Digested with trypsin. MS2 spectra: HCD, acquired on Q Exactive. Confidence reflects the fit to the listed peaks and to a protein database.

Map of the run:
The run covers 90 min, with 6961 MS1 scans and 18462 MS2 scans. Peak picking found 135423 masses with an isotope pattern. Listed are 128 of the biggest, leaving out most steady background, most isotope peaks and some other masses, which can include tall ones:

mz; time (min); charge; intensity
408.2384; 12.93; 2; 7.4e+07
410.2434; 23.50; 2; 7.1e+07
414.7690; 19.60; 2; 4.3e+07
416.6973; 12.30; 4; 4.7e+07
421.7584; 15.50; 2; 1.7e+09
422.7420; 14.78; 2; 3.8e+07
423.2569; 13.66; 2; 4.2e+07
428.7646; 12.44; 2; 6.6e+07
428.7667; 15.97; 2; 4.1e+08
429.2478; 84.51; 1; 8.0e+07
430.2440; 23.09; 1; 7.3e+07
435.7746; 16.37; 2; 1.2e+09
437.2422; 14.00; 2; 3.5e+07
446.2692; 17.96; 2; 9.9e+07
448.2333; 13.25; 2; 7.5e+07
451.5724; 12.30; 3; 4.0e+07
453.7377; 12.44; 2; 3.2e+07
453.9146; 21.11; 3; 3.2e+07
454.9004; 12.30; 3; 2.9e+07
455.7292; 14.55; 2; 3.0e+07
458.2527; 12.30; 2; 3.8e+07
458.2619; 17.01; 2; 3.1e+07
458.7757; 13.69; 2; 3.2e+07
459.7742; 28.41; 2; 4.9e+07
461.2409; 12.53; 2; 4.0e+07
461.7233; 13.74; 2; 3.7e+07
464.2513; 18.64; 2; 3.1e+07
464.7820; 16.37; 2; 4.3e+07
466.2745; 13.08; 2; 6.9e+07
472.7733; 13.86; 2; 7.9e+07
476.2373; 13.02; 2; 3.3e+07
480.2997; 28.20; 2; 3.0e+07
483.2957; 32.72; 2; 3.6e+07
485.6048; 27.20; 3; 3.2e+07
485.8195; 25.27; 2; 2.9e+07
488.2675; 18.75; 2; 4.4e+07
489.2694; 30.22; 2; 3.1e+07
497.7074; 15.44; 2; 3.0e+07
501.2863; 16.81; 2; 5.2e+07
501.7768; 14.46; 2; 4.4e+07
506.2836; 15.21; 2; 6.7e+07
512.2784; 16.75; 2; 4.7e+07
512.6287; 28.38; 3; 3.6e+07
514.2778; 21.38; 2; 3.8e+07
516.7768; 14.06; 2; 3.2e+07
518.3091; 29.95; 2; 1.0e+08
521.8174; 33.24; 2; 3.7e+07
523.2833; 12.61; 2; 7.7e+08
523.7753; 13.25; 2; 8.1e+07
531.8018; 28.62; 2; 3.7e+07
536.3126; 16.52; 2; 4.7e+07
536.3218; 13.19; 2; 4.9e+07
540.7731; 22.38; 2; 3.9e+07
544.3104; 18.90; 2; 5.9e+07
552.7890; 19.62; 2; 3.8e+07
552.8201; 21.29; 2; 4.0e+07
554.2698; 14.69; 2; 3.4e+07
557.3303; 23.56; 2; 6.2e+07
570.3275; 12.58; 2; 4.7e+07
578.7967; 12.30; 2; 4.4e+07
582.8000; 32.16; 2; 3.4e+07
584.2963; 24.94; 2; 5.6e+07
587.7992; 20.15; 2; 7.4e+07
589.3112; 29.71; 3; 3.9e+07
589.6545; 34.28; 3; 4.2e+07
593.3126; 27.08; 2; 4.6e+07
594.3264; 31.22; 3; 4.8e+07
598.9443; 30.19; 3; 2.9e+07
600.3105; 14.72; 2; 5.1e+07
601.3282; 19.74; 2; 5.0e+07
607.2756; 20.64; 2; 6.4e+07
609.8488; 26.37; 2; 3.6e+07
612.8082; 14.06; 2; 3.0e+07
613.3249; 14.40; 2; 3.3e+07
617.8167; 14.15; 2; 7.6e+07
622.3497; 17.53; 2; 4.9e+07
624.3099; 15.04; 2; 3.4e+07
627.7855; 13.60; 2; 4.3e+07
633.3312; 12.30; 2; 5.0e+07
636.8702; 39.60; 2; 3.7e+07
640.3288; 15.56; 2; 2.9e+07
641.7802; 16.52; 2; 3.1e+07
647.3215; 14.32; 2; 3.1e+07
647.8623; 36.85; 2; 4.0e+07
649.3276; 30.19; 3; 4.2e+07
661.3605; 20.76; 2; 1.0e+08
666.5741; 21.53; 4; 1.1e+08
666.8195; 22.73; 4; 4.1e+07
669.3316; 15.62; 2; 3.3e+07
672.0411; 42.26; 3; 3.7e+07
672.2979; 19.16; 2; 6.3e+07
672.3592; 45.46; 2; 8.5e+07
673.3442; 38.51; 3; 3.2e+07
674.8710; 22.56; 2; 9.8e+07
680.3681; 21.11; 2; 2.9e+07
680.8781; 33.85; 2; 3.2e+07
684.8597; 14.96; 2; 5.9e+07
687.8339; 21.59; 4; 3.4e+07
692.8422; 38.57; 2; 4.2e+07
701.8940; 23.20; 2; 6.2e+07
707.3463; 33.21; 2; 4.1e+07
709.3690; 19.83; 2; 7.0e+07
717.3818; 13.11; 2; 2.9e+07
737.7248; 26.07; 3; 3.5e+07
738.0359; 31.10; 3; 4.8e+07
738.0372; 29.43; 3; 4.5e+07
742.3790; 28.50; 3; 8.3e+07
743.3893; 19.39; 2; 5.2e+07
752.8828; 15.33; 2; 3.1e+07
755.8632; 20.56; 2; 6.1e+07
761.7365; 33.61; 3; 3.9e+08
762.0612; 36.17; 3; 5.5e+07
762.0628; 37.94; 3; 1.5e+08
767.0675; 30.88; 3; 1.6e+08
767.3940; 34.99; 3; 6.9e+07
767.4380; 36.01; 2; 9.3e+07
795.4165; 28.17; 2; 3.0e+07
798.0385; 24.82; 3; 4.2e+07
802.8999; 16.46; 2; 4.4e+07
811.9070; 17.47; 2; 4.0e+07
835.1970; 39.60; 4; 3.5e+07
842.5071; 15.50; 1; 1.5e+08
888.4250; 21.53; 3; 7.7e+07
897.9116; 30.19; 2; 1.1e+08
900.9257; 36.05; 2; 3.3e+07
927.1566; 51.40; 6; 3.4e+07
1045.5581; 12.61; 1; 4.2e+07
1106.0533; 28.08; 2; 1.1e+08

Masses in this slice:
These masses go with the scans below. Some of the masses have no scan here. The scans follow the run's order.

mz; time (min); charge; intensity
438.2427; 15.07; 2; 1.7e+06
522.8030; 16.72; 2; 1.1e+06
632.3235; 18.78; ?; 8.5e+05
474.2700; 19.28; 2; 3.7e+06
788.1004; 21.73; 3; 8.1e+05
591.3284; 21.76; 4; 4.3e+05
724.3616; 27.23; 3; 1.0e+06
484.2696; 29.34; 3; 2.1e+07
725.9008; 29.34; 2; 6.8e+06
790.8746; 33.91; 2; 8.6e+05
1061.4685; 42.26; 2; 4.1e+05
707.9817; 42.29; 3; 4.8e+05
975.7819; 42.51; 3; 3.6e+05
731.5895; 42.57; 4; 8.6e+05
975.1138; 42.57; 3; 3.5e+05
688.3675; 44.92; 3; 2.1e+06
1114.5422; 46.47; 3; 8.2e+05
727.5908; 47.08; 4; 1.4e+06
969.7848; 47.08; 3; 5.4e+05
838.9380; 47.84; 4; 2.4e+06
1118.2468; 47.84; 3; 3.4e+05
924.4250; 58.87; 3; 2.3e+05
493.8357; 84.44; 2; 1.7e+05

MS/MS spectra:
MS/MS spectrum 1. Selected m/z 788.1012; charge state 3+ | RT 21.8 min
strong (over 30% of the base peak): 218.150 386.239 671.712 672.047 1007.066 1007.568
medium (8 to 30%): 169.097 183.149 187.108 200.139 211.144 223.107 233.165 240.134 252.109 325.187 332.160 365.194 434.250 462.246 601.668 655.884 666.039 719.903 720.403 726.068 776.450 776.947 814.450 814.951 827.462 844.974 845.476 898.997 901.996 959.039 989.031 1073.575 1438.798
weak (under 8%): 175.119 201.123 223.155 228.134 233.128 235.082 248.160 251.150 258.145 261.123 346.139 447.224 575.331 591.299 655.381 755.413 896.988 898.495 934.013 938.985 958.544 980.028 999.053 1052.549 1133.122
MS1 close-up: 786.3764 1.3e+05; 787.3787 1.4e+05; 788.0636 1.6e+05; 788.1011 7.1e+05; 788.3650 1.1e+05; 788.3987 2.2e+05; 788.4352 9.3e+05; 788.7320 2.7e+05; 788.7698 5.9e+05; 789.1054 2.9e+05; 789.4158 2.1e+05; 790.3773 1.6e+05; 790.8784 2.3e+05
Possible sequences:
  VSYPINHIENIVRPVSSAPAAK, 0.99
Peak labels: 672.047 y19+++ 13C; 671.712 y19+++; 1007.568 y19++ 13C; 386.239 y4; 218.150 y2; 1007.066 y19++; 845.476 y16++ 13C; 901.996 y17++; 325.187 internal-PIN; 844.974 y16++; 776.947 y15++ 13C; 332.160 b3-H2O; 726.068 y20+++; 169.097 b2-H2O; 240.134 internal-APA; 776.450 y15++; 187.108 b2; 720.403 y14++ 13C; 959.039 y18++ 13C; 462.246 internal-PINH; 200.139 y2-H2O; 719.903 y14++; 1438.798 y14; 827.462 y9; 365.194 internal-INH; 989.031 b18++; 655.884 y13++ 13C; 201.123 y2-NH3; 958.544 y18++; 575.331 internal-PINHI; 447.224 b4; 655.381 y13++; 980.028 b18-H2O++

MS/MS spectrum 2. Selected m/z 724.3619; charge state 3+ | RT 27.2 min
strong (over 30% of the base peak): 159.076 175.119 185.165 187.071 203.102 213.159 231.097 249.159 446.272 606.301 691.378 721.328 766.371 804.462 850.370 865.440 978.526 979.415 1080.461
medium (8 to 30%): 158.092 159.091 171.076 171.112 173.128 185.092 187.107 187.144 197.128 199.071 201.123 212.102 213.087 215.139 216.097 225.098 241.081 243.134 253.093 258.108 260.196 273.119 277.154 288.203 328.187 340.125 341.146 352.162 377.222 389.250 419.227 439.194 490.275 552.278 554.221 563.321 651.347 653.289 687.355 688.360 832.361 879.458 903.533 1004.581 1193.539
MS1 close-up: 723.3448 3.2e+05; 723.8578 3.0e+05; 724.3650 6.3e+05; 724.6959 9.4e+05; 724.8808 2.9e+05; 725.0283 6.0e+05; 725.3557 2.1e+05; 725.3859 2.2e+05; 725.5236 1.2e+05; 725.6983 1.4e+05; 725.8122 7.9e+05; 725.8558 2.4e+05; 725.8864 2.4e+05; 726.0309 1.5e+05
Possible sequences:
  LVDVSHDVIITEEDC(+57.02)GTLR, 0.99
Peak labels: 185.165 a2; 865.440 b8; 606.301 y5; 175.119 y1; 766.371 b7; 978.526 b9; 850.370 y7; 721.328 y6; 1080.461 y9; 213.159 b2; 231.097 internal-TE; 159.076 internal-GT; 446.272 y4; 979.415 y8; 203.102 internal-TE-CO; 213.087 internal-TE-H2O; 197.128 internal-IT-H2O; 215.139 internal-IT; 1193.539 y10; 439.194 internal-DVSH; 340.125 internal-SHD; 288.203 y2; 253.093 internal-HD; 187.144 internal-IT-CO; 389.250 y3; 187.107 internal-VS; 328.187 b3; 158.092 y1-NH3; 352.162 y6-H2O++; 225.098 internal-SH; 651.347 b6; 832.361 y7-H2O

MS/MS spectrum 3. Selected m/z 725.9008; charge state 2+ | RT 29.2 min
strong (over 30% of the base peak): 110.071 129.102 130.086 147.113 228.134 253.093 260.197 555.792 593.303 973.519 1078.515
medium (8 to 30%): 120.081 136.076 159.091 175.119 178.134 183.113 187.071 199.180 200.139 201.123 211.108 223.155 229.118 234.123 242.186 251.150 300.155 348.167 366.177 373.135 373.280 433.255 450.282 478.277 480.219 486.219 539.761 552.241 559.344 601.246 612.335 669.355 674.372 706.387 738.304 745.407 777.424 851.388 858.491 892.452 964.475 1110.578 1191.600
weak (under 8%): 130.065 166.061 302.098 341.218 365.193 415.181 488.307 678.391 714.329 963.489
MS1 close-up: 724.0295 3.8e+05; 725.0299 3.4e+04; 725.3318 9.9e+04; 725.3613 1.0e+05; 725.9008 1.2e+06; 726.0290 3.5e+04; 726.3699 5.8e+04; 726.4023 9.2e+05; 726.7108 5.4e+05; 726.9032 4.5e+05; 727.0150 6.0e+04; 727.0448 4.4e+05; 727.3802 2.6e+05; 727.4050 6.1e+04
Possible sequences:
  INLHDIADADIIK, 0.99
Peak labels: 110.071 imm H; 147.113 y1; 228.134 b2; 129.102 y1-H2O; 130.086 y1-NH3; 260.197 y2; 1078.515 b10; 555.792 y10++; 593.303 b5; 973.519 y9; 253.093 internal-HD; 559.344 y5; 251.150 internal-LH; 366.177 internal-LHD; 450.282 a4; 745.407 y7; 706.387 b6; 858.491 y8; 1110.578 y10; 373.280 y3; 200.139 a2; 478.277 b4; 373.135 internal-ADAD; 211.108 b2-NH3; 300.155 internal-DIA; 187.071 internal-AD; 223.155 internal-LH-CO; 1191.600 b11; 201.123 internal-DI-CO; 892.452 b8; 612.335 y11++; 539.761 b10++; 229.118 internal-DI; 480.219 internal-NLHD; 674.372 y6; 777.424 b7; 242.186 y2-H2O; 669.355 y12++; 302.098 internal-DAD; 341.218 b3; 415.181 internal-DIAD; 963.489 b9; 488.307 y4; 365.193 internal-NLH; 678.391 a6

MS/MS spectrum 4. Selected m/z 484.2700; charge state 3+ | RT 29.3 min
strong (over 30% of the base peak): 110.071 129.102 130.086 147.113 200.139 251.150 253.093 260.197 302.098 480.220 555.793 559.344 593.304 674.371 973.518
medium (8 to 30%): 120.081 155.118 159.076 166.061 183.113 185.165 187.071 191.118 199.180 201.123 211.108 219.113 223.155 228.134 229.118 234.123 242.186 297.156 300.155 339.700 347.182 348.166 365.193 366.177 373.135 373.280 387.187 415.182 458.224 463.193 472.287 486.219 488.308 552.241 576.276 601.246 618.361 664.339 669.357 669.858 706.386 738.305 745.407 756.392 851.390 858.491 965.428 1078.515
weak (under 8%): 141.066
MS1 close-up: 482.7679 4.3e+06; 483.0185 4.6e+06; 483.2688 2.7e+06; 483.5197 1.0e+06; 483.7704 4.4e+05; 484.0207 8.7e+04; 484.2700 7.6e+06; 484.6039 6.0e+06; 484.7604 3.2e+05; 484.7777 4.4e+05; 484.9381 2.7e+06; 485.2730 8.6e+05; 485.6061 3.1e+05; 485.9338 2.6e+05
Same neutral mass as scan 3, at another charge and at about the same time. The peaks in common include that scan's y4, y5, y6, y7, y8, y9, y10++ and y12++.
Possible sequences:
  INLHDIADADIIK, 0.99
Peak labels: 110.071 imm H; 147.113 y1; 260.197 y2; 253.093 internal-HD; 130.086 y1-NH3; 593.304 b5; 555.793 y10++; 129.102 y1-H2O; 302.098 internal-DAD; 200.139 a2; 480.220 internal-NLHD; 559.344 y5; 674.371 y6; 251.150 internal-LH; 973.518 y9; 366.177 internal-LHD; 745.407 y7; 201.123 internal-DI-CO; 373.280 y3; 187.071 internal-AD; 415.182 internal-DIAD; 365.193 internal-NLH; 373.135 internal-ADAD; 300.155 internal-DIA; 228.134 b2; 297.156 b5++; 488.308 y4; 576.276 b5-NH3; 229.118 internal-DI; 858.491 y8; 159.076 internal-AD-CO; 211.108 b2-NH3; 669.858 y12++ 13C; 1078.515 b10; 223.155 internal-LH-CO; 706.386 b6; 242.186 y2-H2O; 669.357 y12++

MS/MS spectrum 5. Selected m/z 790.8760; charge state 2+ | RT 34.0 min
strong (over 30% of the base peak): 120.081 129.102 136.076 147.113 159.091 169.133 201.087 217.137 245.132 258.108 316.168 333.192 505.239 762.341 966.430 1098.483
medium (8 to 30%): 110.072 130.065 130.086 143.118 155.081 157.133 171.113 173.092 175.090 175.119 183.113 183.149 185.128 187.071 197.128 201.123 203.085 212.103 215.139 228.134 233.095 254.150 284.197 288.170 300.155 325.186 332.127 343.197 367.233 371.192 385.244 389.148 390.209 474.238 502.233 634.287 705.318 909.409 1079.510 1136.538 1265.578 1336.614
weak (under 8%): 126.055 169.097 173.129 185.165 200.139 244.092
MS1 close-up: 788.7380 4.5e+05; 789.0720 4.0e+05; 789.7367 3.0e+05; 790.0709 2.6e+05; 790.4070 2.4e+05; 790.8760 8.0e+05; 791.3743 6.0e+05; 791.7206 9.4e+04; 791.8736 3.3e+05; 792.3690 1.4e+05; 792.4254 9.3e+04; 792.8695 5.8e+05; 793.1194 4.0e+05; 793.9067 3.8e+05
Possible sequences:
  LMAEGIGFGAEGDWK, 0.99
Peak labels: 217.137 a2; 966.430 y9; 245.132 b2; 333.192 y2; 505.239 y4; 762.341 y7; 258.108 internal-AEG; 120.081 imm F; 159.091 imm W; 129.102 y1-H2O; 316.168 b3; 147.113 y1; 201.087 internal-AE; 1136.538 y11; 143.118 internal-GI-CO; 909.409 y8; 634.287 y5; 1336.614 y13; 171.113 internal-GI; 203.085 internal-MA; 228.134 internal-GIG; 173.092 internal-AE-CO; 130.086 y1-NH3; 332.127 internal-MAE; 389.148 internal-MAEG; 175.090 internal-MA-CO; 187.071 internal-EG; 705.318 y6; 371.192 internal-AEGI; 474.238 a5; 1079.510 y10; 300.155 internal-EGI; 1265.578 y12; 502.233 b5

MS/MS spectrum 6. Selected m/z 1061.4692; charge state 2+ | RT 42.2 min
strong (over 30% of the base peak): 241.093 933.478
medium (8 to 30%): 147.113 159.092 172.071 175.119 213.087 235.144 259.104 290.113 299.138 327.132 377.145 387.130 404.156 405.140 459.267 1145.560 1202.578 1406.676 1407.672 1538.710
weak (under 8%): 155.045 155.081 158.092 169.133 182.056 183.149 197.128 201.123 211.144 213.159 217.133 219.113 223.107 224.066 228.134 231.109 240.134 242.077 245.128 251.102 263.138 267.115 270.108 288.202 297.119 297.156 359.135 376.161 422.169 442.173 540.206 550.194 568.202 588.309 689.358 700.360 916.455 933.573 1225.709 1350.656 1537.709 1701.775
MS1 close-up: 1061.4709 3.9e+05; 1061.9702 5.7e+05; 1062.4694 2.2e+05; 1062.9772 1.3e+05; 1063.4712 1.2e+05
Possible sequences:
  NGSYYMGFGPDPFTEGNLR, 0.99
Peak labels: 933.478 y8; 241.093 b3-H2O; 459.267 y4; 172.071 b2; 175.119 y1; 404.156 b4-H2O; 259.104 b3; 1202.578 y11; 1407.672 y13 13C; 1406.676 y13; 1538.710 y14 13C; 1145.560 y10; 405.140 b4-NH3; 213.087 internal-PD; 327.132 internal-YY; 299.138 internal-YY-CO; 689.358 y6; 270.108 internal-GPD; 916.455 y8-NH3; 251.102 internal-SY; 1537.709 y14; 245.128 internal-PF; 155.045 b2-NH3; 288.202 y2; 155.081 internal-GP; 231.109 a3; 588.309 y5; 568.202 b5-NH3; 158.092 y1-NH3; 217.133 internal-PF-CO; 228.134 internal-NL; 242.077 b3-NH3; 223.107 internal-SY-CO; 422.169 b4

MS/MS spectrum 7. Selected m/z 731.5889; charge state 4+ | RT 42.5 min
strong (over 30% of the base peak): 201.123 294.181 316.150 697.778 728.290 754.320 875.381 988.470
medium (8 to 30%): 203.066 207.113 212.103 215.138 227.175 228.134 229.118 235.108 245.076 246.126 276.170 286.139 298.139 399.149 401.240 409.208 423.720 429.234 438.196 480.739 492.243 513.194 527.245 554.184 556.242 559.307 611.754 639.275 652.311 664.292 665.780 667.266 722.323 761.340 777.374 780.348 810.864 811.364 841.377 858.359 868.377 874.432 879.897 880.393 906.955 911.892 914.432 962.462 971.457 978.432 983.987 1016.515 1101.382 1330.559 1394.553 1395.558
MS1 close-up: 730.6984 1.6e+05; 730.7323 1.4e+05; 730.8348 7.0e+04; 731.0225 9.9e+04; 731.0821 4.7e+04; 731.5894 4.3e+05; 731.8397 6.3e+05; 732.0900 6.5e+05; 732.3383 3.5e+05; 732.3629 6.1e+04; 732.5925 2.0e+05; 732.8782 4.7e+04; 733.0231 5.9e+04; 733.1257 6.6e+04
Possible sequences:
  NPGEDKYAILSDILGDEDHLGDM(+15.99)DFK, 0.99
Peak labels: 294.181 y2; 316.150 internal-LSD; 697.778 y12++; 754.320 y13++; 201.123 internal-LS; 728.290 y6; 875.381 b8; 988.470 b9; 911.892 y16++; 664.292 y6-CH4SO; 722.323 y13-CH4SO++; 298.139 internal-LSD-H2O; 229.118 internal-DI; 665.780 y12-CH4SO++; 1395.558 y12 13C; 429.234 internal-ILSD; 1394.553 y12; 777.374 y7-CH4SO; 841.377 y7; 556.242 y4; 212.103 b2; 227.175 internal-IL; 880.393 y16-CH4SO++ 13C; 235.108 internal-YA; 399.149 internal-PGED; 858.359 b8-NH3; 1330.559 y12-CH4SO; 914.432 y8-CH4SO; 978.432 y8; 652.311 b12++; 868.377 y15++; 203.066 internal-SD; 207.113 internal-YA-CO; 811.364 y14++ 13C; 492.243 y4-CH4SO; 245.076 internal-ED; 527.245 internal-PGEDK; 611.754 y10++; 879.897 y16-CH4SO++; 438.196 b8++; 286.139 internal-LGD; 513.194 b5; 276.170 y2-H2O; 810.864 y14++; 409.208 y3

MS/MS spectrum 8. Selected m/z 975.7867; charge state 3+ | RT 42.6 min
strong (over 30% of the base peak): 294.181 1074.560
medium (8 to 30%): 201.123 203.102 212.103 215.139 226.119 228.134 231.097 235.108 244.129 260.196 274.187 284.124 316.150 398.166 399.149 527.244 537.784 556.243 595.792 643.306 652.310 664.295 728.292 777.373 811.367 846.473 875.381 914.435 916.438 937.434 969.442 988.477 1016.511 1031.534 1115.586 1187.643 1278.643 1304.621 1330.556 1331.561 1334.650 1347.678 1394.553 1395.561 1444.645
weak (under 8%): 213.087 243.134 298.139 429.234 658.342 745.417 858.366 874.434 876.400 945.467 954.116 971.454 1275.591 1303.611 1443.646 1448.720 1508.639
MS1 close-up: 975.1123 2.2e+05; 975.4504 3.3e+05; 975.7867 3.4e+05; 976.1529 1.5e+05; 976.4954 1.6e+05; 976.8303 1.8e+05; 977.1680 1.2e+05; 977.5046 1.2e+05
Possible sequences:
  NPGEDKYAILSDILGDEDHLGDM(+15.99)DFK via the M+2 peak, 0.90
Peak labels: 294.181 y2; 316.150 internal-LSD; 212.103 b2; 1395.561 y12 13C; 728.292 y6; 652.310 b12++; 399.149 internal-PGED; 284.124 internal-PGE; 875.381 b8; 1331.561 y12-CH4SO 13C; 527.244 internal-PGEDK; 643.306 b12-H2O++; 1304.621 b12 13C; 1394.553 y12; 664.295 y6-CH4SO; 1330.556 y12-CH4SO; 777.373 y7-CH4SO; 969.442 precursor-NH3+++; 914.435 y8-CH4SO; 398.166 b4; 1444.645 y13-CH4SO 13C; 556.243 y4; 988.477 b9; 971.454 b9-NH3; 298.139 internal-LSD-H2O; 429.234 internal-ILSD; 1303.611 b12; 1443.646 y13-CH4SO; 858.366 b8-NH3

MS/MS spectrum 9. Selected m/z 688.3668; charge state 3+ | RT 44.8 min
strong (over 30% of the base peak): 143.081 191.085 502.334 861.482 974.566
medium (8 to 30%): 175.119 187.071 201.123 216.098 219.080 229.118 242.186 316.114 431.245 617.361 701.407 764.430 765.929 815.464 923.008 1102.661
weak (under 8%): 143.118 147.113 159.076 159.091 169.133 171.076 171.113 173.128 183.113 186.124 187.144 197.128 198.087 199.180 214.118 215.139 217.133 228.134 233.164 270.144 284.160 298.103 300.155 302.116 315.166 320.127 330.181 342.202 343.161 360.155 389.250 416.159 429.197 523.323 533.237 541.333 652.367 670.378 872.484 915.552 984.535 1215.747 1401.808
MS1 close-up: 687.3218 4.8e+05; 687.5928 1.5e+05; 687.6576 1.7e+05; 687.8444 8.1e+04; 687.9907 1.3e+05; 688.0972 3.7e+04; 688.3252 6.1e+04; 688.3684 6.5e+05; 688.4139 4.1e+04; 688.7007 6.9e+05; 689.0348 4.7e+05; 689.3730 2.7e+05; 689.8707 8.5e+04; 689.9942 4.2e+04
Possible sequences: no confident match

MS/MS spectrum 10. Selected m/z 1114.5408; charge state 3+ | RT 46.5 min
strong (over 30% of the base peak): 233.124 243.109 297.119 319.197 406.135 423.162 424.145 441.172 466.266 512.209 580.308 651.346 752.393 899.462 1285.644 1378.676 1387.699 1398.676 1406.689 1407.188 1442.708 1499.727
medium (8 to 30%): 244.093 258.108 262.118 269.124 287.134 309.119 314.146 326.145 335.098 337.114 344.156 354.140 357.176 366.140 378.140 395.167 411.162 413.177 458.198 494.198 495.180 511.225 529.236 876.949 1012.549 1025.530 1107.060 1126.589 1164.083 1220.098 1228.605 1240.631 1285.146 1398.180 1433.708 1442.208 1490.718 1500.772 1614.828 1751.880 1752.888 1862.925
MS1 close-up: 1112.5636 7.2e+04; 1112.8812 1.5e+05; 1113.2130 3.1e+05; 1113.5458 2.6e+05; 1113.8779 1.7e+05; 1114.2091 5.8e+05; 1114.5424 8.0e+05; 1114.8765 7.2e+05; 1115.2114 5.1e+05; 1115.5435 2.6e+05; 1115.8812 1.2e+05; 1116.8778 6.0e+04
Possible sequences:
  GSAQNAGGEIENYGIQHNIFNNLFTANFTAK via the M+1 peak, 0.98
Peak labels: 1407.188 y25++ 13C; 441.172 b5-NH3; 752.393 y7; 580.308 y5; 899.462 y8; 319.197 y3; 1442.708 y26++ 13C; 512.209 b6-NH3; 1387.699 y12; 1406.689 y25++; 1398.676 y25-NH3++ 13C; 651.346 y6; 466.266 y4; 1285.644 y22++ 13C; 243.109 internal-QN; 529.236 b6; 1240.631 y11; 326.145 b4-H2O; 1614.828 y14; 1752.888 y15 13C; 1126.589 y10; 1398.180 y25-NH3++; 314.146 internal-AQN; 344.156 b4; 287.134 internal-SAQ; 357.176 internal-IEN; 244.093 internal-EN; 1220.098 y21-NH3++; 1228.605 y21++; 269.124 internal-SAQ-H2O; 1442.208 y26++; 1500.772 y13; 1751.880 y15; 1164.083 y20++; 1012.549 y9; 1025.530 y18++; 458.198 b5; 1285.146 y22++; 511.225 b6-H2O; 1107.060 y19++; 262.118 internal-FN; 1862.925 y16-NH3; 1490.718 y27-NH3++

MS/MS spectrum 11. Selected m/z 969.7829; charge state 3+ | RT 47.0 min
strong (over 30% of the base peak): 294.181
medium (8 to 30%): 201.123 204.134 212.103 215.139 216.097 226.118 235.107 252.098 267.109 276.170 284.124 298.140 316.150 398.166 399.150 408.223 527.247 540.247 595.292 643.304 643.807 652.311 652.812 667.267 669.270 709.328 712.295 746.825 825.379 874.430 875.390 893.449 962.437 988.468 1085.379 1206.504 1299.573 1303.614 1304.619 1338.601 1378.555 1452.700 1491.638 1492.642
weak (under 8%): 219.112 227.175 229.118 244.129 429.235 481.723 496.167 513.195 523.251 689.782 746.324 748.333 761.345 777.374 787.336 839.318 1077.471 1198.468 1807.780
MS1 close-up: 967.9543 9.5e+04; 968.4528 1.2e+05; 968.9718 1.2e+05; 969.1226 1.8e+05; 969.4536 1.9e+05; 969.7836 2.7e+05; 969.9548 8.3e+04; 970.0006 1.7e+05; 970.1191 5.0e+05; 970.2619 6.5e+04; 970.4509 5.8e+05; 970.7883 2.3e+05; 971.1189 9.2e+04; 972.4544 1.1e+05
Relative to scan 7, the neutral mass is about 16.00 Da lighter. The peaks in common include scan 7's b2, b5, b8, b9, b12++ and y2. Shifted by that mass: scan 7's y4 to 540.247, y6 to 712.295, y7 to 825.379, y8 to 962.437, y12 to 1378.555.
Possible sequences:
  NPGEDKYAILSDILGDEDHLGDMDFK, 0.99
Peak labels: 294.181 y2; 1378.555 y12; 712.295 y6; 316.150 internal-LSD; 212.103 b2; 540.247 y4; 652.812 b12++ 13C; 1492.642 y13 13C; 825.379 y7; 652.311 b12++; 399.150 internal-PGED; 1491.638 y13; 962.437 y8; 988.468 b9; 643.807 b12-H2O++ 13C; 284.124 internal-PGE; 527.247 internal-PGEDK; 1304.619 b12 13C; 276.170 y2-H2O; 643.304 b12-H2O++; 1303.614 b12; 298.140 internal-LSD-H2O; 201.123 internal-LS; 398.166 b4; 875.390 b8; 235.107 internal-YA; 252.098 b3-NH3; 1206.504 y10; 227.175 internal-IL; 429.235 internal-ILSD; 513.195 b5; 689.782 y12++; 1077.471 y9; 244.129 internal-DK; 481.723 y8++; 229.118 internal-DI; 496.167 b5-NH3; 746.324 y13++

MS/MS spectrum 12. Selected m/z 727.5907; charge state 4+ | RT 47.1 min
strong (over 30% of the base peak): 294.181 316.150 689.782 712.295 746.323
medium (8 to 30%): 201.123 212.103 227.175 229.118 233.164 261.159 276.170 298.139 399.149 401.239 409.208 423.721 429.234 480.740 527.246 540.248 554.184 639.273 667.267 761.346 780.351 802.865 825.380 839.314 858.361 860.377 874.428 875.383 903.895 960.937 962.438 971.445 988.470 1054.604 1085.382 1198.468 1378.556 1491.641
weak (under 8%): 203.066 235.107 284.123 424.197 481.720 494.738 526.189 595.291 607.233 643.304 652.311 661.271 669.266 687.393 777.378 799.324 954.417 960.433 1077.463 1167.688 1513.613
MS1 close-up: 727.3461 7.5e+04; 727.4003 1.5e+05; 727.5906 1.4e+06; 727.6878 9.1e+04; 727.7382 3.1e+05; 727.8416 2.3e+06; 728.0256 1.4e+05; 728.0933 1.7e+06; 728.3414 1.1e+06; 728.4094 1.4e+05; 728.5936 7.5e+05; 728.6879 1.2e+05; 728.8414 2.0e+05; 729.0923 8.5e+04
Same neutral mass as scan 11, at another charge and at about the same time. Shared peaks include that scan's y7, y8, y8++, y9, y12, y12++, y13 and y13++.
Possible sequences:
  NPGEDKYAILSDILGDEDHLGDMDFK, 0.99
Peak labels: 294.181 y2; 316.150 internal-LSD; 746.323 y13++; 689.782 y12++; 712.295 y6; 201.123 internal-LS; 988.470 b9; 1378.556 y12; 875.383 b8; 903.895 y16++; 540.248 y4; 825.380 y7; 212.103 b2; 802.865 y14++; 962.438 y8; 298.139 internal-LSD-H2O; 429.234 internal-ILSD; 858.361 b8-NH3; 971.445 b9-NH3; 399.149 internal-PGED; 1491.641 y13; 860.377 y15++; 409.208 y3; 527.246 internal-PGEDK; 229.118 internal-DI; 276.170 y2-H2O; 227.175 internal-IL; 960.937 y17++ 13C; 1077.463 y9; 203.066 internal-SD; 235.107 internal-YA; 652.311 b12++; 284.123 internal-PGE; 643.304 b12-H2O++; 960.433 y17++; 481.720 y8++; 661.271 y11++; 494.738 b9++

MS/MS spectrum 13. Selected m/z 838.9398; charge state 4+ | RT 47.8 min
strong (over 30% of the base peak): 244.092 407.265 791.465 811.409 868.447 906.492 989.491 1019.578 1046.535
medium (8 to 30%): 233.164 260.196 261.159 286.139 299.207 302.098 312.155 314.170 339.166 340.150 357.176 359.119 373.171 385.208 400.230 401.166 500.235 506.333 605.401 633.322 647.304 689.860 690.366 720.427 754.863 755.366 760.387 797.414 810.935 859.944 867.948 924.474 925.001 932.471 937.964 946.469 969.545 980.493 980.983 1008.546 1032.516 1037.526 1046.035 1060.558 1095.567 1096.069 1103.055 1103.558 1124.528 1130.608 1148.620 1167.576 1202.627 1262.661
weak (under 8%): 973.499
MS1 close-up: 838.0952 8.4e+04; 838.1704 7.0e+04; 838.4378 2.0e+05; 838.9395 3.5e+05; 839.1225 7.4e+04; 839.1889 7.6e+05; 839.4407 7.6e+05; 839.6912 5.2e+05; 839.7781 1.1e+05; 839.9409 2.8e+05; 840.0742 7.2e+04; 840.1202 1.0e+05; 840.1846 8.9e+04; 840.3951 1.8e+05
Possible sequences:
  NEDGSLLFRPGGHGALIENLNEIDADVVFIK, 0.99
Peak labels: 906.492 y8; 244.092 b2; 407.265 y3; 989.491 b19++; 1019.578 y9; 1046.535 b20++ 13C; 868.447 b17++ 13C; 811.409 b16++; 791.465 y7; 1046.035 b20++; 932.471 b18++; 755.366 b15++ 13C; 401.166 internal-DADV; 867.948 b17++; 506.333 y4; 302.098 internal-EDG; 605.401 y5; 1032.516 b9; 754.863 b15++; 357.176 internal-IEN; 260.196 y2; 1167.576 b22++; 1148.620 y10; 720.427 y6; 1103.558 b21++ 13C; 980.983 b19-NH3++; 233.164 internal-LF-CO; 1262.661 y11; 980.493 b19-H2O++; 1103.055 b21++; 286.139 internal-ADV; 1037.526 b20-NH3++; 373.171 internal-DGSL; 314.170 internal-DVV; 359.119 b3; 385.208 internal-ADVV; 261.159 internal-LF; 339.166 internal-IEN-H2O; 1130.608 y10-H2O

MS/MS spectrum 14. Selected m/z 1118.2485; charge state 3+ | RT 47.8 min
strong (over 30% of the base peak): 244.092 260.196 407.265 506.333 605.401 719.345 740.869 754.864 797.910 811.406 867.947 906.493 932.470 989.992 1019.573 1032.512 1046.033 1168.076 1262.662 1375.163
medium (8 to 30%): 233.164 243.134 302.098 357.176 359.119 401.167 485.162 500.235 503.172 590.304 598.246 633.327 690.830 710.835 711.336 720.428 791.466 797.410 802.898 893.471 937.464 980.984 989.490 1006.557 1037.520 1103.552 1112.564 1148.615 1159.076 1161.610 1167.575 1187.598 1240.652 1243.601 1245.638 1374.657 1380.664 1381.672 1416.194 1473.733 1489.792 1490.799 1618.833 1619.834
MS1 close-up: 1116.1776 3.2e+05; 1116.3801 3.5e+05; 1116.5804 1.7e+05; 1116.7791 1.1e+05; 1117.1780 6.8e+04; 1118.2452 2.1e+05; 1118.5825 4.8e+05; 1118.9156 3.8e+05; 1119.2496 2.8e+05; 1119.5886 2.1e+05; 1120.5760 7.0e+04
Same neutral mass as scan 13, at another charge and at about the same time. Recurring here: scan 13's y4, y5, y6, y7, y8, y9, y10 and y11.
Possible sequences:
  NEDGSLLFRPGGHGALIENLNEIDADVVFIK, 0.99
Peak labels: 754.864 b15++; 811.406 b16++; 244.092 b2; 407.265 y3; 1032.512 b9; 260.196 y2; 506.333 y4; 1262.662 y11; 1375.163 b26++ 13C; 932.470 b18++; 605.401 y5; 906.493 y8; 867.947 b17++; 719.345 b14++; 1019.573 y9; 1168.076 b22++ 13C; 1046.033 b20++; 791.466 y7; 357.176 internal-IEN; 1619.834 y30++; 359.119 b3; 989.490 b19++; 1167.575 b22++; 1381.672 b13 13C; 1618.833 y14; 1490.799 y13 13C; 302.098 internal-EDG; 980.984 b19-NH3++; 1148.615 y10; 711.336 b7-H2O; 1245.638 y11-NH3; 1374.657 b26++; 690.830 b13++; 401.167 internal-DADV; 503.172 b5; 802.898 b16-NH3++; 1037.520 b20-NH3++; 1380.664 b13; 720.428 y6; 485.162 b5-H2O; 243.134 internal-IE; 1489.792 y13; 598.246 b6-H2O; 1243.601 b12; 710.835 b14-NH3++; 1473.733 b28++

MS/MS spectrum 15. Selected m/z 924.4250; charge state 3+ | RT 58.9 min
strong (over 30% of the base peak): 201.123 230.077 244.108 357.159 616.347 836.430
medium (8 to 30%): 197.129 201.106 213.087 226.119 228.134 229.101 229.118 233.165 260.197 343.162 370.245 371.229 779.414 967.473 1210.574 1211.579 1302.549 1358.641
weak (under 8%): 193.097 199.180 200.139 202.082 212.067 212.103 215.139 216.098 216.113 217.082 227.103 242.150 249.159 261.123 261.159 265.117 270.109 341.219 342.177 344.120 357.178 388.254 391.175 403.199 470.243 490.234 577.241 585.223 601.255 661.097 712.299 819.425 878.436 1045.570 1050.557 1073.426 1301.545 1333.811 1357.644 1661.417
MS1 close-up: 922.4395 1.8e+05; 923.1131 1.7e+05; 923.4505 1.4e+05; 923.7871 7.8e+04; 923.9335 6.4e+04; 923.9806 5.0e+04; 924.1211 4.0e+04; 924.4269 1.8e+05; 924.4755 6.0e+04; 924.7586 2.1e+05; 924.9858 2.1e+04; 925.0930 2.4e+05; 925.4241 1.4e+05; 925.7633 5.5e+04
Possible sequences:
  NDNKEGWDNIDIFGWMGYPMQIK, 0.99
Peak labels: 616.347 y5; 357.159 internal-PMQ; 836.430 y7; 230.077 b2; 967.473 y8; 371.229 y3-NH3; 1211.579 y10 13C; 779.414 y6; 343.162 internal-DNI; 260.197 y2; 1210.574 y10; 370.245 y3-H2O; 391.175 internal-FGW; 1073.426 b9; 202.082 a2; 470.243 internal-PMQI; 1301.545 b11; 388.254 y3; 601.255 b5; 1357.644 y11; 344.120 b3; 212.067 b2-H2O

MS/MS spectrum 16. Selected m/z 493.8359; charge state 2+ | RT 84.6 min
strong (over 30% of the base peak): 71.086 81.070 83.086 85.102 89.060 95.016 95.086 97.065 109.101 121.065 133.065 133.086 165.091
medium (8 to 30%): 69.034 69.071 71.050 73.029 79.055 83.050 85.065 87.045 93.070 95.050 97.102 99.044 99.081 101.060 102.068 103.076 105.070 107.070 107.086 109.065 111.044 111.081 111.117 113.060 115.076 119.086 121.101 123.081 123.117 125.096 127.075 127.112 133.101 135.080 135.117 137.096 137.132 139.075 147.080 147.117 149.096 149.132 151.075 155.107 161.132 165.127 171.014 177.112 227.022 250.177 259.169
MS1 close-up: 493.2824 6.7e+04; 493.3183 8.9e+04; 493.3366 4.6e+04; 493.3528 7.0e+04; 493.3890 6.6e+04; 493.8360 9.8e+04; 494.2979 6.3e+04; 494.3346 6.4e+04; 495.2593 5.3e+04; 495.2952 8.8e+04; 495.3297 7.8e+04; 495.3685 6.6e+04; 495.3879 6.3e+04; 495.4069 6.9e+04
Possible sequences:
  TTVLLAKLK, 0.45
Peak labels: none made

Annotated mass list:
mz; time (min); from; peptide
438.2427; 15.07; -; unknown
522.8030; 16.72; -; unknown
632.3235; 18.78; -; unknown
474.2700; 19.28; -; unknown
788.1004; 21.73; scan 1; VSYPINHIENIVRPVSSAPAAK
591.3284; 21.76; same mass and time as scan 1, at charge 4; VSYPINHIENIVRPVSSAPAAK
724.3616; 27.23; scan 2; LVDVSHDVIITEEDC(+57.02)GTLR
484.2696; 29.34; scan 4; INLHDIADADIIK
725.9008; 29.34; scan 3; INLHDIADADIIK
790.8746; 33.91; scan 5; LMAEGIGFGAEGDWK
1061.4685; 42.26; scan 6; NGSYYMGFGPDPFTEGNLR
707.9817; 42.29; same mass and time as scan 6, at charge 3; NGSYYMGFGPDPFTEGNLR
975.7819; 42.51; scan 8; NPGEDKYAILSDILGDEDHLGDM(+15.99)DFK via the M+2 peak
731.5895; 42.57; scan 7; NPGEDKYAILSDILGDEDHLGDM(+15.99)DFK
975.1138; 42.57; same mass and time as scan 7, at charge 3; NPGEDKYAILSDILGDEDHLGDM(+15.99)DFK
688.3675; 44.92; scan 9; unknown
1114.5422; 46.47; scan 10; GSAQNAGGEIENYGIQHNIFNNLFTANFTAK via the M+1 peak
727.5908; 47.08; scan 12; NPGEDKYAILSDILGDEDHLGDMDFK
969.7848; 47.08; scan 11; NPGEDKYAILSDILGDEDHLGDMDFK
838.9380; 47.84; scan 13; NEDGSLLFRPGGHGALIENLNEIDADVVFIK
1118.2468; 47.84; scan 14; NEDGSLLFRPGGHGALIENLNEIDADVVFIK
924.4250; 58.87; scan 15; NDNKEGWDNIDIFGWMGYPMQIK
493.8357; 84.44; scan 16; TTVLLAKLK (only a guess)